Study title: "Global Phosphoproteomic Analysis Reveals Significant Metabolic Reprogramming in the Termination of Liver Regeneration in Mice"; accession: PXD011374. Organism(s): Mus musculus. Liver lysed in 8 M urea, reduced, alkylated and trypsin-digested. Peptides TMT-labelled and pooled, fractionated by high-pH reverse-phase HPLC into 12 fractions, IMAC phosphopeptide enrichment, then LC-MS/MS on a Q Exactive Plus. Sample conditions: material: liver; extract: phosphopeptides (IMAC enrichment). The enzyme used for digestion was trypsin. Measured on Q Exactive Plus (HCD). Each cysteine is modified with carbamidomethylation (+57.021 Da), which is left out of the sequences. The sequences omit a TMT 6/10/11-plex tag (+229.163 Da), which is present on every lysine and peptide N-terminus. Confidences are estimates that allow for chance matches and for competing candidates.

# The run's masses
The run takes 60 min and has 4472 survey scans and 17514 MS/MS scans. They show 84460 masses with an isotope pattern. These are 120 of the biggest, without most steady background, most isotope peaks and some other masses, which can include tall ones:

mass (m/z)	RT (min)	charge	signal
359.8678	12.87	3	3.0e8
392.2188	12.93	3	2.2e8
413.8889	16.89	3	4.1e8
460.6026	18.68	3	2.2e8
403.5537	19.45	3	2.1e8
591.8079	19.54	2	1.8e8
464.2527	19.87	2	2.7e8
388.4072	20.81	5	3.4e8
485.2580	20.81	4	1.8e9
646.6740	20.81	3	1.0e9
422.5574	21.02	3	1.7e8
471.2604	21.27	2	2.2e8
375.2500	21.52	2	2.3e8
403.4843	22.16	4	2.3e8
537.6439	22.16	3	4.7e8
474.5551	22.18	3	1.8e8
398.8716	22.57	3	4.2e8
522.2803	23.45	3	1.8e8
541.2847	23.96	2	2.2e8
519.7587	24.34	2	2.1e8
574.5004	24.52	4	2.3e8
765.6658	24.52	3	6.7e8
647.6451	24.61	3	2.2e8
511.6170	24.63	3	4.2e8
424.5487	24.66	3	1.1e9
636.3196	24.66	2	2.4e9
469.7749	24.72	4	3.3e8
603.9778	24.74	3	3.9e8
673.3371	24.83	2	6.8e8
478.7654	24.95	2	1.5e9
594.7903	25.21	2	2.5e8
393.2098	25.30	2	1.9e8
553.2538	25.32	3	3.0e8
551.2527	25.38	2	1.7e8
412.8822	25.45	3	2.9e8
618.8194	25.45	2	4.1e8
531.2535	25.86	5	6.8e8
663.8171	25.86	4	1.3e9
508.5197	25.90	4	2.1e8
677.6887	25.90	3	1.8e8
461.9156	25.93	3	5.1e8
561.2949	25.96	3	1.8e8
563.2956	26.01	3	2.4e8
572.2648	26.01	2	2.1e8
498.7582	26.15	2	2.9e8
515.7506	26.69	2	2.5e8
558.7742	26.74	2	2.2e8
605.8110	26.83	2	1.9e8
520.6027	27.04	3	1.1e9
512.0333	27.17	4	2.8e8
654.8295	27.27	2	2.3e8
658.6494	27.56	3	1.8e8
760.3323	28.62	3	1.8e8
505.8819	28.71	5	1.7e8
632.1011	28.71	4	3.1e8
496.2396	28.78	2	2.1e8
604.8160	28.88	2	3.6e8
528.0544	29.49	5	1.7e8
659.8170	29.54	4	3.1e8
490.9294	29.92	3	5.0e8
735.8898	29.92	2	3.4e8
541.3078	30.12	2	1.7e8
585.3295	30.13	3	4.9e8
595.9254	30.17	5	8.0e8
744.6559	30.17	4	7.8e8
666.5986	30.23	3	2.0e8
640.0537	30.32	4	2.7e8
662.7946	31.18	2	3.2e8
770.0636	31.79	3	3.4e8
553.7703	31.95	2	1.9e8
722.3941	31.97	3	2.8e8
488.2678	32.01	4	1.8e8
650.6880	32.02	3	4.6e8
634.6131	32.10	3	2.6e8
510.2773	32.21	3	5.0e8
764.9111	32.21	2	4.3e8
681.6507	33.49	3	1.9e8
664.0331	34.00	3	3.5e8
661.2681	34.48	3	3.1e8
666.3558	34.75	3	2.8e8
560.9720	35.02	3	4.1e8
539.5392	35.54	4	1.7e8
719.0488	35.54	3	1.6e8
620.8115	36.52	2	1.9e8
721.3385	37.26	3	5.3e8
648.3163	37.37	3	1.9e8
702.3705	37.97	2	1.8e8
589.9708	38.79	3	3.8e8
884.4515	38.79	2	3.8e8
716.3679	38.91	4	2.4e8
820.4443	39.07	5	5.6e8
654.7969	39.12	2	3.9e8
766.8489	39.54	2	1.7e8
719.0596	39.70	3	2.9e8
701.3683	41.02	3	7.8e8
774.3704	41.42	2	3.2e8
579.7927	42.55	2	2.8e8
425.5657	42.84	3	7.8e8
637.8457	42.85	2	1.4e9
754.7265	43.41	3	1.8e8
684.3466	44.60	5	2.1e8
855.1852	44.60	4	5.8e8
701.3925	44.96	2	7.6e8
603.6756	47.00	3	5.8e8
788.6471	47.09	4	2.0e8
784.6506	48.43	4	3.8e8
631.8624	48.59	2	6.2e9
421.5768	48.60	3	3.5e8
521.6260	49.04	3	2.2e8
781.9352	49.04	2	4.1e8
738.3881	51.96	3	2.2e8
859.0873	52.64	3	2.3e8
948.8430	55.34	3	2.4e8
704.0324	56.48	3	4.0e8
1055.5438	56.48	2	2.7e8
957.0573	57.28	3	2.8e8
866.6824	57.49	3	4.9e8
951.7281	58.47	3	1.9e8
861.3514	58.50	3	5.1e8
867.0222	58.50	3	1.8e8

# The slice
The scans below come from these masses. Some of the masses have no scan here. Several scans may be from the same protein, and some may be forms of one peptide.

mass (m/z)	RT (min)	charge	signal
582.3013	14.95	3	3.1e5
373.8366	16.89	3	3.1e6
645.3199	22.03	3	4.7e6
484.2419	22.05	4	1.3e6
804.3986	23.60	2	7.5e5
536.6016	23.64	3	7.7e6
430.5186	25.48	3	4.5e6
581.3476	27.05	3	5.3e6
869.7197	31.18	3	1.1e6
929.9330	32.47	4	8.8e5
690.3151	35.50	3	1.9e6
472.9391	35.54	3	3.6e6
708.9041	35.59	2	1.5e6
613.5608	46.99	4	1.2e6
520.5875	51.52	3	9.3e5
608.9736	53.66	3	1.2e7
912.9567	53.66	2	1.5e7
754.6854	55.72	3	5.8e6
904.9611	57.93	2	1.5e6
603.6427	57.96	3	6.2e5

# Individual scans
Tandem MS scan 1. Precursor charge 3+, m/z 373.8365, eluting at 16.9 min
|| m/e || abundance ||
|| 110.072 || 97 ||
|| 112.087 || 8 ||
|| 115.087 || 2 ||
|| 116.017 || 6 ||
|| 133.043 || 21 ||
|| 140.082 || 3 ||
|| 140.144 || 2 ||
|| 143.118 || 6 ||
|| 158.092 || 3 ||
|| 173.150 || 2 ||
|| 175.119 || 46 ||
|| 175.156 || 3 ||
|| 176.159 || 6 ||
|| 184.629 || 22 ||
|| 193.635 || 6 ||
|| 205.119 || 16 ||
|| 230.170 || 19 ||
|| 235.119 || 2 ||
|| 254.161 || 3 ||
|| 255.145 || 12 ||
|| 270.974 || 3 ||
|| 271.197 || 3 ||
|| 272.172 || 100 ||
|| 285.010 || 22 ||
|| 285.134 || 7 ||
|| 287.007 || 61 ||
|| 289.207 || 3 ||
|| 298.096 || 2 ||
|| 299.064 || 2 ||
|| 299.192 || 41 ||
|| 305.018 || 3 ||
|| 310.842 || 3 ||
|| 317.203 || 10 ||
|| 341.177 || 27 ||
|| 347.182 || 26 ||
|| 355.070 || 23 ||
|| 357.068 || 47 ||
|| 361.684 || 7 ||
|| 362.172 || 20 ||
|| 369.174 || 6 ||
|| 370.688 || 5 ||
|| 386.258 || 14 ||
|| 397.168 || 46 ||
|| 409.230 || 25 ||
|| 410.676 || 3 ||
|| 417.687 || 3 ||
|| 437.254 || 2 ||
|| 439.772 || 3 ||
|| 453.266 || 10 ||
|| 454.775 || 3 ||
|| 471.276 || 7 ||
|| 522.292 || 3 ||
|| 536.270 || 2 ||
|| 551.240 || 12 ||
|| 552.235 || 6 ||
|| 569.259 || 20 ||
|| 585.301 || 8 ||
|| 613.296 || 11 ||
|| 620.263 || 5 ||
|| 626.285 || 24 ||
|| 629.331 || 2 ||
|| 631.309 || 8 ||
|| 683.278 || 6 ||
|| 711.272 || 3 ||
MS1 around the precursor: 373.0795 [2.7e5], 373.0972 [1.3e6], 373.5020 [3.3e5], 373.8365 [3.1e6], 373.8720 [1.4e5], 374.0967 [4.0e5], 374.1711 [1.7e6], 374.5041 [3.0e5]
Assignment: S(ph)PGCHPR (99%)
Source protein: Zinc finger protein 768 (Znf768, Q8R0T2)
Assignments: imm H at 110.072 | imm R-NH3 at 112.087 | imm C(cam) at 133.043 | y1-NH3 at 158.092 | y1 at 175.119 | y3(2+) at 205.119 | whole tag at 230.170 | internal HP at 235.119 | y2-H2O at 254.161 | y2-NH3 at 255.145 | y2 at 272.172 | y4(2+) at 285.134 | internal CH at 298.096 | p-H3PO4(3+) at 341.177 | y6(2+) at 362.172 | a1 at 369.174 | b1 at 397.168 | y3 at 409.230 | b3-H3PO4 at 453.266 | b3 at 551.240 | y4-NH3 at 552.235 | y4 at 569.259 | b4-H3PO4 at 613.296 | y5 at 626.285 | a4 at 683.278 | b4 at 711.272

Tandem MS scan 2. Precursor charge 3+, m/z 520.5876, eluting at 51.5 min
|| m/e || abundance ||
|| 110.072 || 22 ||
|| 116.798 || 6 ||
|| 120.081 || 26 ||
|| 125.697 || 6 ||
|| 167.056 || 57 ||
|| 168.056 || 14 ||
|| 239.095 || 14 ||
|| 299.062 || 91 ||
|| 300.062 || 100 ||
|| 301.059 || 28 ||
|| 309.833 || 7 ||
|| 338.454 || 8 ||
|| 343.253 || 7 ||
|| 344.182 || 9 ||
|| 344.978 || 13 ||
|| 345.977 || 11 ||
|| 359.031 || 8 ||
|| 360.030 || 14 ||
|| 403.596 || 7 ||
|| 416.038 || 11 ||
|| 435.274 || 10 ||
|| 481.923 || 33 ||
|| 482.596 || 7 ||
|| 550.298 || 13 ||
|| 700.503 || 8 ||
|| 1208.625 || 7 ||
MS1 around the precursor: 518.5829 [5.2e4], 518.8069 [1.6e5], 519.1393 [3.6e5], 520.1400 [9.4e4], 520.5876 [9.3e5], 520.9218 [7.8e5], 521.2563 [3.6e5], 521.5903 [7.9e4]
Assignment: IFSS(ph)EHDIFR (50%) / IFS(ph)SEHDIFR (40%)
Positional isomers that this scan does not fully resolve.
Source protein: Long-chain specific acyl-CoA dehydrogenase, mitochondrial (Acadl, P51174)
Assignments (top candidate): imm H at 110.072 | imm F at 120.081 | b1 at 343.253 | y5(2+) at 344.182 | y3 at 435.274 | y4 at 550.298

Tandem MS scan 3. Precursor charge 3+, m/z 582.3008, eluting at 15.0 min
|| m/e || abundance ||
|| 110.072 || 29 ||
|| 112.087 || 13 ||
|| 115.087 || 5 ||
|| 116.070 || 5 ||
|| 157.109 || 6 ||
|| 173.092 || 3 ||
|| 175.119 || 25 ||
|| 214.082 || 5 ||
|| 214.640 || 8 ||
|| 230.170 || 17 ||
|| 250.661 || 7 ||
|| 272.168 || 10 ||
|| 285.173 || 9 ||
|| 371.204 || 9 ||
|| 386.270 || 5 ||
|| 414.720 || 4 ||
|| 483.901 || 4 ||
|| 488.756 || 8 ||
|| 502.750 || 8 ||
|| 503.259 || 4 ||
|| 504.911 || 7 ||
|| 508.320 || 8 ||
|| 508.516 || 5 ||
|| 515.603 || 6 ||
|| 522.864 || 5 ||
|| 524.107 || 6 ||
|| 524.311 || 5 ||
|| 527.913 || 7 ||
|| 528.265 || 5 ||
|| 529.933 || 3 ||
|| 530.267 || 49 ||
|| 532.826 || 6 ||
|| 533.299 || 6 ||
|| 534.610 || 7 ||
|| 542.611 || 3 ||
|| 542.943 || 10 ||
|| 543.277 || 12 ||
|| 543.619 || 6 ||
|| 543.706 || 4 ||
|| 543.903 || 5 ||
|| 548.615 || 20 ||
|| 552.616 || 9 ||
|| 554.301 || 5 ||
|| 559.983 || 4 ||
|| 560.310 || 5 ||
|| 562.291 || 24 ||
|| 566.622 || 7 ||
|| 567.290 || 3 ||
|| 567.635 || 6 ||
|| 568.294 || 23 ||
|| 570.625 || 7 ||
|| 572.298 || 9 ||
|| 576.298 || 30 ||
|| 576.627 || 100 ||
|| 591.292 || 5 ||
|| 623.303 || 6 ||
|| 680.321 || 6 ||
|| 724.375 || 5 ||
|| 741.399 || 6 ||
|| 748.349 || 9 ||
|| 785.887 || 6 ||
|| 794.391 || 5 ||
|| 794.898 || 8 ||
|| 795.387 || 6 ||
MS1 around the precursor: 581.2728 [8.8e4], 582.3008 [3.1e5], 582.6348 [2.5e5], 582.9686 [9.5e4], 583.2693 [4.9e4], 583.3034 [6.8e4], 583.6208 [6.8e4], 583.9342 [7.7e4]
Assignment: RLS(ph)SQS(ph)VIGRPR (20%) / RLSS(ph)QS(ph)VIGRPR (15%) / RLS(ph)S(ph)QSVIGRPR (10%)
Positional isomers that this scan does not fully resolve.
Assignments (top candidate): imm R-NH3 at 112.087 | y1-H2O at 157.109 | y1 at 175.119 | y3(2+) at 214.640 | whole tag at 230.170 | y2 at 272.168 | b1 at 386.270 | p-H2O(3+) at 576.298 | p-NH3(3+) at 576.627 | y11(2+) at 680.321 | b11(2+) at 785.887

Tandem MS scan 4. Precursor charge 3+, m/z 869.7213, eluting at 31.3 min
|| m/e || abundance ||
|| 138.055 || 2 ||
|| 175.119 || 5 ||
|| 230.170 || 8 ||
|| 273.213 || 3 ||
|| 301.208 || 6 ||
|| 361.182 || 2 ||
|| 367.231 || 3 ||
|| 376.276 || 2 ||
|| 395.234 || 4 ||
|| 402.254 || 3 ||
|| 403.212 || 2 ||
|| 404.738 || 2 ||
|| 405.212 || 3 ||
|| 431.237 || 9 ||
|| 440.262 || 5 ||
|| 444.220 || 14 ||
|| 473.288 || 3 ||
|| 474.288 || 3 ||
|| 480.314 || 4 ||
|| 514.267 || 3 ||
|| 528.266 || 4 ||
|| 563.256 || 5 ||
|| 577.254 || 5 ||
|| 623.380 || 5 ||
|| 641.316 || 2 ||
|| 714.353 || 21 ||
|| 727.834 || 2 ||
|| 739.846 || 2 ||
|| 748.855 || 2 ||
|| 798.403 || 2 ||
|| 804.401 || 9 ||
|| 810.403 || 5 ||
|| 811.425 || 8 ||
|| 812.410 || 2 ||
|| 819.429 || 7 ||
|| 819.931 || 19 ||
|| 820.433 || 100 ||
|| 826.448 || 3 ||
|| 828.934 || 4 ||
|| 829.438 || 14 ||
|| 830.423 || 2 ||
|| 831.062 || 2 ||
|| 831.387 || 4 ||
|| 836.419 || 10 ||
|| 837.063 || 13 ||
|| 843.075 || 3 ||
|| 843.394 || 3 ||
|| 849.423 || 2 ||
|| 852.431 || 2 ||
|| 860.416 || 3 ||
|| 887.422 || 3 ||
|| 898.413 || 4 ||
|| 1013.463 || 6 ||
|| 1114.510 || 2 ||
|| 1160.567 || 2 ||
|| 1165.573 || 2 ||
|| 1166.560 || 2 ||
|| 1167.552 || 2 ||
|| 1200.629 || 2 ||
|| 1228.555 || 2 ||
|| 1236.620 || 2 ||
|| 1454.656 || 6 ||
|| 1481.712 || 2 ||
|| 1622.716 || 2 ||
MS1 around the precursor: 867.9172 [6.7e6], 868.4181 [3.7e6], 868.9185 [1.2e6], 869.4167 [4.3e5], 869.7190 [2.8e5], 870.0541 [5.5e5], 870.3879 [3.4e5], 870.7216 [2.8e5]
Assignment: APRS(ph)PS(ph)PAPENTPSDPADQGAR (90%)
Source protein: Zinc finger protein ZFPM1 (Zfpm1, O35615)
Assignments: y1 at 175.119 | whole tag at 230.170 | a1 at 273.213 | b1 at 301.208 | b4(2+) at 361.182 | y4 at 431.237 | b6-H3PO4(2+) at 444.220 | b8-H3PO4(2+) at 528.266 | b8(2+) at 577.254 | b4-H3PO4 at 623.380 | b10-H3PO4(2+) at 641.316 | y7 at 714.353 | y14(2+) at 727.834 | b12-H3PO4(2+) at 748.855 | p-H3PO4(3+) at 837.063 | y10 at 1013.463 | y11 at 1114.510 | y12 at 1228.555 | y14 at 1454.656

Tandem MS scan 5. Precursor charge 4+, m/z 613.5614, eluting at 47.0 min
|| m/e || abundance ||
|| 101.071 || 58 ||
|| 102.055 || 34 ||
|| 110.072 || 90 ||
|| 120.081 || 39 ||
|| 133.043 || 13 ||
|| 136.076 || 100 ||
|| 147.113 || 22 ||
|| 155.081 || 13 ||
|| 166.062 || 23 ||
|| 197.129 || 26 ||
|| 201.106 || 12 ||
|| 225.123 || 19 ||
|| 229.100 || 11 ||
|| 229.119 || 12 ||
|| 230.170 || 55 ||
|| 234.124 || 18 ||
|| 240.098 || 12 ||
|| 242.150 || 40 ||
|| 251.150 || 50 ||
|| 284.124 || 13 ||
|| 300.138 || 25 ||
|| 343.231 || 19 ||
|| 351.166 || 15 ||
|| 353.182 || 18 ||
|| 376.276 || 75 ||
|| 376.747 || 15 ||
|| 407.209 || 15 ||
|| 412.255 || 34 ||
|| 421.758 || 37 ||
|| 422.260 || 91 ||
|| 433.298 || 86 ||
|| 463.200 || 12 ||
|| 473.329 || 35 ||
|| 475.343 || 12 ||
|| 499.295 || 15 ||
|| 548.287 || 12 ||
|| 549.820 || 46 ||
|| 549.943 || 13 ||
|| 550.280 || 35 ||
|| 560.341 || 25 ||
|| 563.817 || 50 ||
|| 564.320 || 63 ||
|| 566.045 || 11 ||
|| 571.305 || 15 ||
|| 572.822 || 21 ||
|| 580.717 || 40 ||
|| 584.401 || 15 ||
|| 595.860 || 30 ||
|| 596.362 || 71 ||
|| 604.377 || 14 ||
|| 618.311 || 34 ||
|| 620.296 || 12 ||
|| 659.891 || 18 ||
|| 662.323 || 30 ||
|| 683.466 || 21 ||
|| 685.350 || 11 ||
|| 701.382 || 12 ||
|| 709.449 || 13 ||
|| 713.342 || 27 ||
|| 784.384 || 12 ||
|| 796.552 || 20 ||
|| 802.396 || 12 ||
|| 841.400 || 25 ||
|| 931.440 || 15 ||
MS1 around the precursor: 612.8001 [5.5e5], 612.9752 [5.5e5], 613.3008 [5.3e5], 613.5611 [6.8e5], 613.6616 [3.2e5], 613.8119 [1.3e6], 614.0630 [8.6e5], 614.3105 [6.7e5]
Assignment: no peptide assigned

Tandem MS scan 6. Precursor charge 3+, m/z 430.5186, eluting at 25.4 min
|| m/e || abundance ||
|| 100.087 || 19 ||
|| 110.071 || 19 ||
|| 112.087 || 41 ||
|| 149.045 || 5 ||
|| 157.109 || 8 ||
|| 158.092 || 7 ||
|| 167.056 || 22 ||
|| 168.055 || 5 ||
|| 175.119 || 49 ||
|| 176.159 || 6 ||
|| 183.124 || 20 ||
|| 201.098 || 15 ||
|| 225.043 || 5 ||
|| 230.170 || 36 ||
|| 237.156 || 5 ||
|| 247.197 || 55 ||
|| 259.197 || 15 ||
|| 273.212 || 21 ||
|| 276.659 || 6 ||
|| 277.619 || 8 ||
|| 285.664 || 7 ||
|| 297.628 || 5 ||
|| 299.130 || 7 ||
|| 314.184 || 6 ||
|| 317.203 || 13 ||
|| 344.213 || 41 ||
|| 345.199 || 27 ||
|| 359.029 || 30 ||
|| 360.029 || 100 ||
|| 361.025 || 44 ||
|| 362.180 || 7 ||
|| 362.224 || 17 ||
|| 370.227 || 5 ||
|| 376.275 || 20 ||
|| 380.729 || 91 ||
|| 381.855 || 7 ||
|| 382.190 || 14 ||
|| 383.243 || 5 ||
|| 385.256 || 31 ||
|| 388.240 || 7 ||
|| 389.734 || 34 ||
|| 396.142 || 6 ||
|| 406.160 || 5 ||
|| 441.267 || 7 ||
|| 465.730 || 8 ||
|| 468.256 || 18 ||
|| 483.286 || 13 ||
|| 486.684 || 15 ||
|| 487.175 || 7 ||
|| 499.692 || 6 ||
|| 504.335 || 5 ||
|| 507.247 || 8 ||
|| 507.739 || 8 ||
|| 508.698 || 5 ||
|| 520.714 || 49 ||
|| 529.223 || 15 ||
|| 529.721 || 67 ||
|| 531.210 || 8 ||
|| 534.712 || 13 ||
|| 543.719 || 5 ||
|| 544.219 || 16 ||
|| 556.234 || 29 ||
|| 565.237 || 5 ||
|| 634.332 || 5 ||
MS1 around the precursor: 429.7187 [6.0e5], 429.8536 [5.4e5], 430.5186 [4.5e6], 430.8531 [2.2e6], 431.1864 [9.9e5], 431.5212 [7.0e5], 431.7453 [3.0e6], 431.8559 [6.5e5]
Assignment: no confident match

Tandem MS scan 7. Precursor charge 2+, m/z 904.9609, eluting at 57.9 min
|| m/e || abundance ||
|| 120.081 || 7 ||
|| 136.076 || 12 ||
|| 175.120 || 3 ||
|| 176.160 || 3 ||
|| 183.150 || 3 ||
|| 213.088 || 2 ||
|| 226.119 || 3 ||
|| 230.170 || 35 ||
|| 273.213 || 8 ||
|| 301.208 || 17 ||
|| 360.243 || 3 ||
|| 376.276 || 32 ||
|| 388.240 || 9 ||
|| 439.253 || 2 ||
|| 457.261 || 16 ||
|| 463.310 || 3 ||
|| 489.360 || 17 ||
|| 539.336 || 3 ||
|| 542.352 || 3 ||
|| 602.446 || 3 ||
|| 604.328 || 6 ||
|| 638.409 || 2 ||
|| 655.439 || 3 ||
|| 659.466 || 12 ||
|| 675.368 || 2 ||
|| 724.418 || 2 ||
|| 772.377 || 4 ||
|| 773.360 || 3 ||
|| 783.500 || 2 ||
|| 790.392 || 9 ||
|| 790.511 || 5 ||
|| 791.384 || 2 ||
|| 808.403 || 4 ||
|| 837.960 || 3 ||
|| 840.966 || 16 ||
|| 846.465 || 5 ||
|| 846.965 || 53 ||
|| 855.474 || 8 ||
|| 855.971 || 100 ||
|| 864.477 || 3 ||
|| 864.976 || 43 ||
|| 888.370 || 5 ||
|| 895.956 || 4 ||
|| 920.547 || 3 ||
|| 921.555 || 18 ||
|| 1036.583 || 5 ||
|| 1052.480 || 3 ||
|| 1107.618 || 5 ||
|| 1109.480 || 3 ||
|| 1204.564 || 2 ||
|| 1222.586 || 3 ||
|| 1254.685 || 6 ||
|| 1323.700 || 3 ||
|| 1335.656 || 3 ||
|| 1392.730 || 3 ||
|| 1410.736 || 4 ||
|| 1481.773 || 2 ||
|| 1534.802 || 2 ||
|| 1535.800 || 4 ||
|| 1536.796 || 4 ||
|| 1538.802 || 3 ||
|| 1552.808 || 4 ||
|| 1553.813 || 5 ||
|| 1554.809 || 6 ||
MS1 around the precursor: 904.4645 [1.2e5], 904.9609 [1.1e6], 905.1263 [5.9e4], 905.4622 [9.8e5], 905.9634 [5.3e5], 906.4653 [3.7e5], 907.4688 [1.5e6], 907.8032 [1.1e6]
Assignment: ASS(ph)FADMMGILK (99%)
Source protein: Mitochondrial fission regulator 1-like (Mtfr1l, Q9CWE0)
Assignments: imm F at 120.081 | whole tag at 230.170 | a1 at 273.213 | b1 at 301.208 | a2 at 360.243 | y1 at 376.276 | b2 at 388.240 | b3-H3PO4 at 457.261 | y2 at 489.360 | y3 at 602.446 | b4-H3PO4 at 604.328 | y4 at 659.466 | b5-H3PO4 at 675.368 | b6-H3PO4 at 790.392 | y5 at 790.511 | p-H3PO4(2+) at 855.971 | b6 at 888.370 | p-H2O(2+) at 895.956 | y6 at 921.555 | y7 at 1036.583 | b8-H3PO4 at 1052.480 | y8 at 1107.618 | b10-H3PO4 at 1222.586 | y9 at 1254.685 | y10-H3PO4 at 1323.700 | b11-H3PO4 at 1335.656 | y11-H3PO4 at 1410.736

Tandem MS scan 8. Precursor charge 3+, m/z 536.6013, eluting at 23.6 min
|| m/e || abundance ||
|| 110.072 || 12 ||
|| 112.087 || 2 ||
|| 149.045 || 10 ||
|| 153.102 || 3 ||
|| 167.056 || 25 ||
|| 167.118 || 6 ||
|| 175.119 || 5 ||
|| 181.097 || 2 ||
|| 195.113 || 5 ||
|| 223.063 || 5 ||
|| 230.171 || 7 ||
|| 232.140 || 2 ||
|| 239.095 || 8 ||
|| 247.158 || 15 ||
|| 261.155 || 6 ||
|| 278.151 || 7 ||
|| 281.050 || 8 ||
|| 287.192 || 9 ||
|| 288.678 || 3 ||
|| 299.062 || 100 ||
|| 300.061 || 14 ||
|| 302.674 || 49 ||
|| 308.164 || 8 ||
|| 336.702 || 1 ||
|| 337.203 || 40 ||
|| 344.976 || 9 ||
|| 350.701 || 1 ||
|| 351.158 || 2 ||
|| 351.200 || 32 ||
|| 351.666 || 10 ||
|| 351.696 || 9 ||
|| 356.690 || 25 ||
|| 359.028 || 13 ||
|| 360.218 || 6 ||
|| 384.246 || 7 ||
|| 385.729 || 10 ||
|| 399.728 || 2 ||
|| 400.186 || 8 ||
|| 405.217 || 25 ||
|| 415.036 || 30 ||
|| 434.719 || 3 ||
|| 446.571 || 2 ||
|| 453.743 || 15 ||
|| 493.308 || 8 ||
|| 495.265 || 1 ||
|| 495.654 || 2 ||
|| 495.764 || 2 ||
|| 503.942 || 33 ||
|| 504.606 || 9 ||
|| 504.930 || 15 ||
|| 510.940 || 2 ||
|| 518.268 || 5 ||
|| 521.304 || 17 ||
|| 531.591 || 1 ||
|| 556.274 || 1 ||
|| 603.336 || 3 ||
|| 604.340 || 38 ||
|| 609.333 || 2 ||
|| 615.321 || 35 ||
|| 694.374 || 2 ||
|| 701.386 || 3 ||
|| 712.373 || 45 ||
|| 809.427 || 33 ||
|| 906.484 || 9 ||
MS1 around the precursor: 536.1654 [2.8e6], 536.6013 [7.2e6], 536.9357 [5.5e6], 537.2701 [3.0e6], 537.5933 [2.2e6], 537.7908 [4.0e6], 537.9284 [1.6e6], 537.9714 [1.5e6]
Assignment: GPHT(ph)PPPPGAAGSR (99%)
Source protein: Protein Noxp20 (Fam114a1, Q9D281)
Assignments: imm H at 110.072 | imm R-NH3 at 112.087 | internal PP-CO at 167.118 | y1 at 175.119 | internal PP at 195.113 | whole tag at 230.171 | b3(2+) at 261.155 | b1 at 287.192 | b4-H3PO4(2+) at 302.674 | y7(2+) at 308.164 | b5-H3PO4(2+) at 351.200 | b4(2+) at 351.666 | y8(2+) at 356.690 | b2 at 384.246 | b6-H3PO4(2+) at 399.728 | b5(2+) at 400.186 | y9(2+) at 405.217 | y10(2+) at 453.743 | a3 at 493.308 | y11-H3PO4(2+) at 495.265 | y11-H3PO4(2+) iso1 at 495.764 | p-H3PO4(3+) at 503.942 | y6 at 518.268 | b3 at 521.304 | b4-H3PO4 at 604.340 | y7 at 615.321 | y8 at 712.373 | y9 at 809.427 | y10 at 906.484

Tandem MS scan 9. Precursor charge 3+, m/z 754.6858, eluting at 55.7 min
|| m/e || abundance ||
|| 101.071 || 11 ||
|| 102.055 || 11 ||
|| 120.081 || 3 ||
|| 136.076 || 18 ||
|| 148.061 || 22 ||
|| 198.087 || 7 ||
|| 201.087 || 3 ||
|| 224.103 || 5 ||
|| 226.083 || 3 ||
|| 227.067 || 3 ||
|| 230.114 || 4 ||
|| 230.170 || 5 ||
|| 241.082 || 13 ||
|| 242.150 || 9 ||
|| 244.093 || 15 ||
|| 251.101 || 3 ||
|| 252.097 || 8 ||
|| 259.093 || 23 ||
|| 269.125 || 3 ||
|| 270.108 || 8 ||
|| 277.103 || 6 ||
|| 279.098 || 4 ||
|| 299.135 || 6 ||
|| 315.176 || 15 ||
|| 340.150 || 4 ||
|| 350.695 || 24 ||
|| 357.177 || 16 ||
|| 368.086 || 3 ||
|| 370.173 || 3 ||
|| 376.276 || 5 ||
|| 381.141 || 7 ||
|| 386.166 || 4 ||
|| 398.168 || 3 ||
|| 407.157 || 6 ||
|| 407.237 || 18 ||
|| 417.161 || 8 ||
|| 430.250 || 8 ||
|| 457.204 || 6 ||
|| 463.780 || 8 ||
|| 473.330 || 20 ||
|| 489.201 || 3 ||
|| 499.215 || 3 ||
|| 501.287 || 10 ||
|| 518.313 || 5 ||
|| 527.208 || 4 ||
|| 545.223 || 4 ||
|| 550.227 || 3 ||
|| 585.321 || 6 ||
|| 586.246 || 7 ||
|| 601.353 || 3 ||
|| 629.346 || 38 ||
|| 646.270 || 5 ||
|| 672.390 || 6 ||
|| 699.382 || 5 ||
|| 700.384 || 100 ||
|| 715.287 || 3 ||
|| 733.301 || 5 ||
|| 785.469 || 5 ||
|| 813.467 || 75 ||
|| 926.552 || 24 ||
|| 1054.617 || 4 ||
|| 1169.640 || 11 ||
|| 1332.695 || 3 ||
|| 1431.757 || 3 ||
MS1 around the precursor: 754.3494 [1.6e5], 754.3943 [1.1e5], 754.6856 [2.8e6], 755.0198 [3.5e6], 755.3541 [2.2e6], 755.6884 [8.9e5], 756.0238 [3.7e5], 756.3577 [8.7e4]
Assignment: AEAQALLQDYVSTQS(ph)AEE (75%) / AEAQALLQDYVST(ph)QSAEE (10%) / AEAQALLQDYVS(ph)TQSAEE (10%)
Positional isomers that this scan does not fully resolve.
Source protein: Alanyl-tRNA editing protein Aarsd1 (Aarsd1, Q3THG9)
Assignments (top candidate): imm Q at 101.071 | imm E at 102.055 | imm Y at 136.076 | y1 at 148.061 | internal EA at 201.087 | internal TQ at 230.114 | whole tag at 230.170 | internal LQ at 242.150 | internal QD at 244.093 | internal DY-CO at 251.101 | y2-H2O at 259.093 | y2 at 277.103 | internal DY at 279.098 | internal LQD at 357.177 | internal S(ph)AE at 368.086 | internal QDY at 407.157 | y4-H3PO4 at 417.161 | b2 at 430.250 | b3 at 501.287 | y5-H3PO4 at 545.223 | a4 at 601.353 | b4 at 629.346 | y6-H3PO4 at 646.270 | a5 at 672.390 | b5 at 700.384 | y7-H3PO4 at 733.301 | a6 at 785.469 | b6 at 813.467 | b7 at 926.552 | b8 at 1054.617 | b9 at 1169.640 | b10 at 1332.695 | b11 at 1431.757

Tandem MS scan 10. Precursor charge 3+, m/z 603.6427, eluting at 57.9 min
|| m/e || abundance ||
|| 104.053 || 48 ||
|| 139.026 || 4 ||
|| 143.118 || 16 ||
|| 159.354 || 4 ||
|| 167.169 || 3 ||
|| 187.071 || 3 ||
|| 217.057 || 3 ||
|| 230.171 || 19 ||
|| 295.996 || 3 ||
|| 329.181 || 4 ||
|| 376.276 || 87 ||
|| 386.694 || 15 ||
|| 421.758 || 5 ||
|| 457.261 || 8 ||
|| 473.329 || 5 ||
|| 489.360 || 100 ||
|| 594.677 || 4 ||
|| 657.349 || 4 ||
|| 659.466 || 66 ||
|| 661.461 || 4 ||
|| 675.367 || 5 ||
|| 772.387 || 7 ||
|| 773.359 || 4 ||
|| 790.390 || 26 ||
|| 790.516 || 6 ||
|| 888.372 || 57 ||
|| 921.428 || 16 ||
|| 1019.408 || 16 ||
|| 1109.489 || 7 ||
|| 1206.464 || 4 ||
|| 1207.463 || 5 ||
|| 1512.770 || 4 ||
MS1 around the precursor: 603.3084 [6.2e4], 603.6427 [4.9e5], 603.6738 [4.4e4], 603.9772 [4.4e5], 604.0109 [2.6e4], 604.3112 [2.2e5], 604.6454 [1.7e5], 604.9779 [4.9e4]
The same neutral mass as scan 7, in a different charge state and at about the same time. Shared peaks include that scan's b6, y1, y2 and y4.
Assignment: ASS(ph)FADMMGILK (60%) / AS(ph)SFADMMGILK (40%)
Positional isomers that this scan does not fully resolve.
Source protein: Mitochondrial fission regulator 1-like (Mtfr1l, Q9CWE0)
Assignments (top candidate): imm M at 104.053 | internal AD at 187.071 | whole tag at 230.171 | y1 at 376.276 | b3-H3PO4 at 457.261 | y2 at 489.360 | y4 at 659.466 | b5-H3PO4 at 675.367 | b6-H3PO4 at 790.390 | b6 at 888.372 | b7-H3PO4 at 921.428 | b7 at 1019.408 | b9-H3PO4 at 1109.489 | b9 at 1207.463

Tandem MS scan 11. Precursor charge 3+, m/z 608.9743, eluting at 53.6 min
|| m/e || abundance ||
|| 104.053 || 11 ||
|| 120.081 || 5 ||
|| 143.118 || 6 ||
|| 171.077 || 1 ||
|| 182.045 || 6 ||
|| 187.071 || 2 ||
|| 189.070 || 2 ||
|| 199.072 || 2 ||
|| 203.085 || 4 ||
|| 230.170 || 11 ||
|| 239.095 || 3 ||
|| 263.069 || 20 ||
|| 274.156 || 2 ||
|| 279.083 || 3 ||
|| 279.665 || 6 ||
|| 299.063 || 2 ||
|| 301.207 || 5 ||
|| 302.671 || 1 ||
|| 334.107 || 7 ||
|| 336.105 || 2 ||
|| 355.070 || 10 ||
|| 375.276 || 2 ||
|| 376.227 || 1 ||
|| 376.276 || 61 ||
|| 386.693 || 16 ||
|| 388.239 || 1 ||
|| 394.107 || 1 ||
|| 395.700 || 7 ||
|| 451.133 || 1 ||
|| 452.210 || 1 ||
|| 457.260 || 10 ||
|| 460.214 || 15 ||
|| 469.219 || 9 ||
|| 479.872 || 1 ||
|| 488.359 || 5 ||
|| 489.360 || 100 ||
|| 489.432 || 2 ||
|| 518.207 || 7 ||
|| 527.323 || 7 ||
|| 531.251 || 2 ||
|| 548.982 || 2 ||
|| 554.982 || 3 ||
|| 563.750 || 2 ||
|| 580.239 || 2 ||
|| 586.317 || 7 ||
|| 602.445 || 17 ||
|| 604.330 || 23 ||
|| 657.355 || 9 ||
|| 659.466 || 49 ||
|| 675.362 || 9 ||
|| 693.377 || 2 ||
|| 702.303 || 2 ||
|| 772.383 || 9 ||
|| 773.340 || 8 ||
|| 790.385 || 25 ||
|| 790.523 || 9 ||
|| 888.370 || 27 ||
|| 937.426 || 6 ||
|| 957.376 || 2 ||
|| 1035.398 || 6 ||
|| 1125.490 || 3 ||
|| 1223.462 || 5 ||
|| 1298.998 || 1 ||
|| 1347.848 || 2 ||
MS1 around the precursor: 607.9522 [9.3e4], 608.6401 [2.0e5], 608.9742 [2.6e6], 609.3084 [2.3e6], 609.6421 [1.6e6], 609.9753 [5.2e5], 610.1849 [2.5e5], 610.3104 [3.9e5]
Against scan 7, this peptide measures about 15.99 Da heavier. Shared peaks include that scan's b1, b2, b6, y1, y2, y3 and y4.
Assignment: ASS(ph)FADM(ox)MGILK (95%)
Source protein: Mitochondrial fission regulator 1-like (Mtfr1l, Q9CWE0)
Assignments: imm M at 104.053 | imm F at 120.081 | internal AD at 187.071 | internal MG at 189.070 | whole tag at 230.170 | internal DM(ox) at 263.069 | internal M(ox)M at 279.083 | b1 at 301.207 | internal ADM(ox) at 334.107 | internal M(ox)MG at 336.105 | y1 at 376.276 | b2 at 388.239 | internal DM(ox)MG at 451.133 | b3-H3PO4 at 457.260 | y2 at 489.360 | y3 at 602.445 | b4-H3PO4 at 604.330 | y4 at 659.466 | b5-H3PO4 at 675.362 | b4 at 702.303 | b5 at 773.340 | b6 at 888.370 | b7-H3PO4 at 937.426 | b7 at 1035.398 | b9-H3PO4 at 1125.490 | b9 at 1223.462

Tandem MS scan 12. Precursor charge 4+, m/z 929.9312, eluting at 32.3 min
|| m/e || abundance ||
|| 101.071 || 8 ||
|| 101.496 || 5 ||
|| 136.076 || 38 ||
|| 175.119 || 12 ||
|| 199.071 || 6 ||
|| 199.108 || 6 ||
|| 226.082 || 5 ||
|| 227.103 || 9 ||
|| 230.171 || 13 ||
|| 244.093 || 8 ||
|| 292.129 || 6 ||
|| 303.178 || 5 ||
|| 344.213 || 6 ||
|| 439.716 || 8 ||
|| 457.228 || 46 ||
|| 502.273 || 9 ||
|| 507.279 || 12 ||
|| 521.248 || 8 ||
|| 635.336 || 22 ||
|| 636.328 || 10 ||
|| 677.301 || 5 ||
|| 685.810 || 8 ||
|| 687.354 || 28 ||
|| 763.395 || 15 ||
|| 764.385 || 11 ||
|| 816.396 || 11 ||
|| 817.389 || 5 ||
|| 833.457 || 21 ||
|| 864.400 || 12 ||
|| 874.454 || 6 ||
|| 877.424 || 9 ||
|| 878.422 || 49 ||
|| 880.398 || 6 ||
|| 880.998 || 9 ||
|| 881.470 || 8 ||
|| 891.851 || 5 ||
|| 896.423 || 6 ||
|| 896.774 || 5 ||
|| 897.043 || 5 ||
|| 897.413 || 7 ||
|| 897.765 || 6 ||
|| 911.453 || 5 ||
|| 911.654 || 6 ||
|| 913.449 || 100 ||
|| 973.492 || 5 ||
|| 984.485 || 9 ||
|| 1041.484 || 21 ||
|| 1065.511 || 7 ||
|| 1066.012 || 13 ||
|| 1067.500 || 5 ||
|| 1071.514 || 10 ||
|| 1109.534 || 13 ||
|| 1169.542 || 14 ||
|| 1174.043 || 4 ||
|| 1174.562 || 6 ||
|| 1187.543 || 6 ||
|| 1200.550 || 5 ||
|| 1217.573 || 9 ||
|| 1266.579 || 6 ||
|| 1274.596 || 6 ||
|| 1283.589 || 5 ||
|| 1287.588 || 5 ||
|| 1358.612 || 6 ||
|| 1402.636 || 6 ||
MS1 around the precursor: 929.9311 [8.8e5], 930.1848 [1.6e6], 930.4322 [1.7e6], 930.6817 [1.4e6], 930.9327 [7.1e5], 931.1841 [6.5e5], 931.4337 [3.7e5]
Assignment: no peptide assigned

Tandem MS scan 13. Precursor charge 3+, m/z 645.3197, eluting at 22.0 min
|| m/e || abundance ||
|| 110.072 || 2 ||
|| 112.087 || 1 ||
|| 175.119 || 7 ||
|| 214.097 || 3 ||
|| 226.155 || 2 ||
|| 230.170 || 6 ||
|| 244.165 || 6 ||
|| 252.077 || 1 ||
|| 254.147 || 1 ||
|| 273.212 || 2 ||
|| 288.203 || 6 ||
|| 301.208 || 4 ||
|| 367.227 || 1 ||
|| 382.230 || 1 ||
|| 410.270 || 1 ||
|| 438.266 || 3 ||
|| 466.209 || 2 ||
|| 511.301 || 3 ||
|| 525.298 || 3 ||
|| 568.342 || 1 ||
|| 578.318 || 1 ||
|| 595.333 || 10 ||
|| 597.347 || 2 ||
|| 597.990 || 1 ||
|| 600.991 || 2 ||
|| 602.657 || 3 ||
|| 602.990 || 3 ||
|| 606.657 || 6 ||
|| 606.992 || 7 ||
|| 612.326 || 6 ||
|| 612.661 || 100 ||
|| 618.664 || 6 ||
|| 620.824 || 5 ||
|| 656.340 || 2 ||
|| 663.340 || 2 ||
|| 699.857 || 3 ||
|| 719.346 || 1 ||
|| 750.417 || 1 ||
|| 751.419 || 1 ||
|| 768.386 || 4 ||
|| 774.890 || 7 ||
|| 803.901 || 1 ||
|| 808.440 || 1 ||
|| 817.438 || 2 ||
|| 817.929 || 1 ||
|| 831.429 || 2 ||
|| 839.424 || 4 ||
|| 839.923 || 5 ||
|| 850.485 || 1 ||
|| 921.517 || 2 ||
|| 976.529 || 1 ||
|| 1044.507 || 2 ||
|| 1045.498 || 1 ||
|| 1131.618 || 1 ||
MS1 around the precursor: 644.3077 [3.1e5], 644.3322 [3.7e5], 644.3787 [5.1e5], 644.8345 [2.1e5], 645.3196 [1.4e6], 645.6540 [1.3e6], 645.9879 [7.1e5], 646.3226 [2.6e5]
Assignment: AHSAPGSGTSSRPGS(ph)IR (90%)
Source protein: Kinesin-like protein KIFC3 (Kifc3, O35231)
Assignments: imm H at 110.072 | imm R-NH3 at 112.087 | y1 at 175.119 | whole tag at 230.170 | b3-H2O(2+) at 254.147 | a1 at 273.212 | y2 at 288.203 | b1 at 301.208 | a2 at 410.270 | b2 at 438.266 | y5-H3PO4 at 511.301 | b3 at 525.298 | p-H3PO4(3+) at 612.661 | y13-H3PO4(2+) at 620.824 | y14-H3PO4(2+) at 656.340 | b12(2+) at 663.340 | y15-H3PO4(2+) at 699.857 | y16-H3PO4(2+) at 768.386 | b15-H3PO4(2+) at 774.890 | b16-H3PO4(2+) at 831.429

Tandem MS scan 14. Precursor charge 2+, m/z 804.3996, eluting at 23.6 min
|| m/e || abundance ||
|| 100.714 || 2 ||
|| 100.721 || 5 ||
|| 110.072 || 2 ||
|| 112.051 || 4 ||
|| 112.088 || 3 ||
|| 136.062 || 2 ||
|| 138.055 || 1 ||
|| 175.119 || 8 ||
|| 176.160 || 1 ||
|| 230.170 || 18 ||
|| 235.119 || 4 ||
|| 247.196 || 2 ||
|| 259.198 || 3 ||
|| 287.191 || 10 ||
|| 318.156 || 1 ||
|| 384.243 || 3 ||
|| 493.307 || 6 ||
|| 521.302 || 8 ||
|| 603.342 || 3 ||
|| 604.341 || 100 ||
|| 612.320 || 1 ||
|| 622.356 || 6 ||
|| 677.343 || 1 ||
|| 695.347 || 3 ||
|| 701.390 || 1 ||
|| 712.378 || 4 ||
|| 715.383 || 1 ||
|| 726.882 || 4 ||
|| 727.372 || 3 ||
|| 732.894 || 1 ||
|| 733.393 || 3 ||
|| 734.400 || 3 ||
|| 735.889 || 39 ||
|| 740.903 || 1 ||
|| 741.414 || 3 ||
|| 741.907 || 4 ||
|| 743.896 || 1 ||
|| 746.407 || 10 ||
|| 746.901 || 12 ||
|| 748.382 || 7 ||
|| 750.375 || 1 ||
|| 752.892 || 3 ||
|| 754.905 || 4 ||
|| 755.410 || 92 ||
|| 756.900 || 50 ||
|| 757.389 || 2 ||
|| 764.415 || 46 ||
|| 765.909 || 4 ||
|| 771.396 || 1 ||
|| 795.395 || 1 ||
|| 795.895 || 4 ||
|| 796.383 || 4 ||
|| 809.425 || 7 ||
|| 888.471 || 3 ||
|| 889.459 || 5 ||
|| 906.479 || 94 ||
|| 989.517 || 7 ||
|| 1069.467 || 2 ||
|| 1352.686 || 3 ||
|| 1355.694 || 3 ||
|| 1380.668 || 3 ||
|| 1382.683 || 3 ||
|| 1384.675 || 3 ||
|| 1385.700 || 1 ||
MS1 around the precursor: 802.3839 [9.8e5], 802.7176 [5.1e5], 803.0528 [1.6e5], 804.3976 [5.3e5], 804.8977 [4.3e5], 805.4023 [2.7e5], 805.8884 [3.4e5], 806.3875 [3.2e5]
Same neutral mass as scan 8, at another charge and at about the same time. Shared peaks include that scan's b1, b2, b3, y1, y8, y9 and y10.
Assignment: GPHT(ph)PPPPGAAGSR (99%)
Source protein: Protein Noxp20 (Fam114a1, Q9D281)
Assignments: imm H at 110.072 | imm R-NH3 at 112.088 | y1 at 175.119 | whole tag at 230.170 | internal PH at 235.119 | a1 at 259.198 | b1 at 287.191 | b2 at 384.243 | a3 at 493.307 | b3 at 521.302 | b4-H3PO4 at 604.341 | y13-H3PO4(2+) at 612.320 | y8-NH3 at 695.347 | b5-H3PO4 at 701.390 | y8 at 712.378 | p-H3PO4(2+) at 755.410 | p-H2O(2+) at 795.395 | y9 at 809.425 | y10-H2O at 888.471 | y10-NH3 at 889.459 | y10 at 906.479 | y11-H3PO4 at 989.517

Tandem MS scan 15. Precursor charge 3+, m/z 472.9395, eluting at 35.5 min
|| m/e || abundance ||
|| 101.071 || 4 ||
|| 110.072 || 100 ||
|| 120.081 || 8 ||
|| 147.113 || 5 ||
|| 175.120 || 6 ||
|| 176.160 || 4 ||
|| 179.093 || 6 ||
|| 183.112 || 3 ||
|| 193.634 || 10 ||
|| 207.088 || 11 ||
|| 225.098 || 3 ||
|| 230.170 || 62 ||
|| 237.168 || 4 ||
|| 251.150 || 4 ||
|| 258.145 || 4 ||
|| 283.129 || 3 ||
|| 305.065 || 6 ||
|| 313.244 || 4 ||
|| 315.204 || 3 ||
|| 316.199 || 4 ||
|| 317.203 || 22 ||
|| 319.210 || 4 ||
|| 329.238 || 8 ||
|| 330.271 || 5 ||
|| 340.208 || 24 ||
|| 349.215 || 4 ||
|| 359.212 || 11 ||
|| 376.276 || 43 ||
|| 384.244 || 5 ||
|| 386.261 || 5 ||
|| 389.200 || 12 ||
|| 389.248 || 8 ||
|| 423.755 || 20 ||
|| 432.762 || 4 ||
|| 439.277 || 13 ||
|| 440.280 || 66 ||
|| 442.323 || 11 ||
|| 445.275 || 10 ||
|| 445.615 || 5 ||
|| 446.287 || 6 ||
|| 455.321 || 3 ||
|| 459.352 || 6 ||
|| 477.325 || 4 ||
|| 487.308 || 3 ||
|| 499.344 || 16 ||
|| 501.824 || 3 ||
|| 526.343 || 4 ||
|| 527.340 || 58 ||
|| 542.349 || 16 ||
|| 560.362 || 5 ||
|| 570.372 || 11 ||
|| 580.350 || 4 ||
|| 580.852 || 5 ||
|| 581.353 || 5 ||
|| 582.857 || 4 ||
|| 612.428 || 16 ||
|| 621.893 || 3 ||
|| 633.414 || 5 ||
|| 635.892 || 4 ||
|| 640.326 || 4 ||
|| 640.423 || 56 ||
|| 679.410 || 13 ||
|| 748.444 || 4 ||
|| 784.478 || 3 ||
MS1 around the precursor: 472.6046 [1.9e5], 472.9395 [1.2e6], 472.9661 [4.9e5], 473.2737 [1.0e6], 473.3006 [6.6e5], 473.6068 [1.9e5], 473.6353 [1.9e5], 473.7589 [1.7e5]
Assignment: SPIIHS(ph)PK (99%)
Source protein: PCF11 cleavage and polyadenylation factor subunit (Pcf11, A0A9S4HM55)
Assignments: imm H at 110.072 | whole tag at 230.170 | y2(2+) at 237.168 | internal IH at 251.150 | internal HS(ph) at 305.065 | b1 at 317.203 | y4-H3PO4(2+) at 340.208 | y1 at 376.276 | a2 at 386.261 | y4(2+) at 389.200 | b5(2+) at 389.248 | b6-H3PO4(2+) at 423.755 | p-H3PO4(3+) at 440.280 | y2-H2O at 455.321 | a3 at 499.344 | y7-H3PO4(2+) at 501.824 | b3 at 527.340 | y3-H3PO4 at 542.349 | a4 at 612.428 | y3 at 640.326 | b4 at 640.423 | y4-H3PO4 at 679.410

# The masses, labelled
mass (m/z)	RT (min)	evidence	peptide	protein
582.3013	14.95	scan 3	RLS(ph)SQS(ph)VIGRPR (only a guess)	-
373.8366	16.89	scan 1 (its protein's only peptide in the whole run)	S(ph)PGCHPR	Znf768 (rests on one peptide)
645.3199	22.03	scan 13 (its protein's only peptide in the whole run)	AHSAPGSGTSSRPGS(ph)IR	Kifc3 (rests on one peptide)
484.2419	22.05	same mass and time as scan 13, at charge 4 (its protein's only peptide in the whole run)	AHSAPGSGTSSRPGS(ph)IR	Kifc3 (rests on one peptide)
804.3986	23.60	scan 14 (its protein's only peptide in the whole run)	GPHT(ph)PPPPGAAGSR	Fam114a1 (rests on one peptide)
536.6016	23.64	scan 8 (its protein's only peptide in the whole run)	GPHT(ph)PPPPGAAGSR	Fam114a1 (rests on one peptide)
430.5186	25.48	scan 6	unlabelled	-
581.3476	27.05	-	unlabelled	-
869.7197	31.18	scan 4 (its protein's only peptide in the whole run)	APRS(ph)PS(ph)PAPENTPSDPADQGAR	Zfpm1 (rests on one peptide)
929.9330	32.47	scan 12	unlabelled	-
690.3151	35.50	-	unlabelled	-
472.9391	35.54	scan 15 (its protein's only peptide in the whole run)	SPIIHS(ph)PK	Pcf11 (rests on one peptide)
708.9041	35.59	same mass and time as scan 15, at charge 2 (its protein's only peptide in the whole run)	SPIIHS(ph)PK	Pcf11 (rests on one peptide)
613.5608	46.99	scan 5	unlabelled	-
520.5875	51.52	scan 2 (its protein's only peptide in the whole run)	IFSS(ph)EHDIFR (site uncertain)	Acadl (rests on one peptide)
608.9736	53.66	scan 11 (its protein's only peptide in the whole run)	ASS(ph)FADM(ox)MGILK	Mtfr1l (rests on one peptide)
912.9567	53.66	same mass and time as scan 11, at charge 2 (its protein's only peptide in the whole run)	ASS(ph)FADM(ox)MGILK	Mtfr1l (rests on one peptide)
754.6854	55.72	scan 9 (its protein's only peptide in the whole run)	AEAQALLQDYVSTQS(ph)AEE (site uncertain)	Aarsd1 (rests on one peptide)
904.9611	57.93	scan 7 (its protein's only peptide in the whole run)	ASS(ph)FADMMGILK	Mtfr1l (rests on one peptide)
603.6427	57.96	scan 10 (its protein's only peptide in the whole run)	ASS(ph)FADMMGILK (site uncertain)	Mtfr1l (rests on one peptide)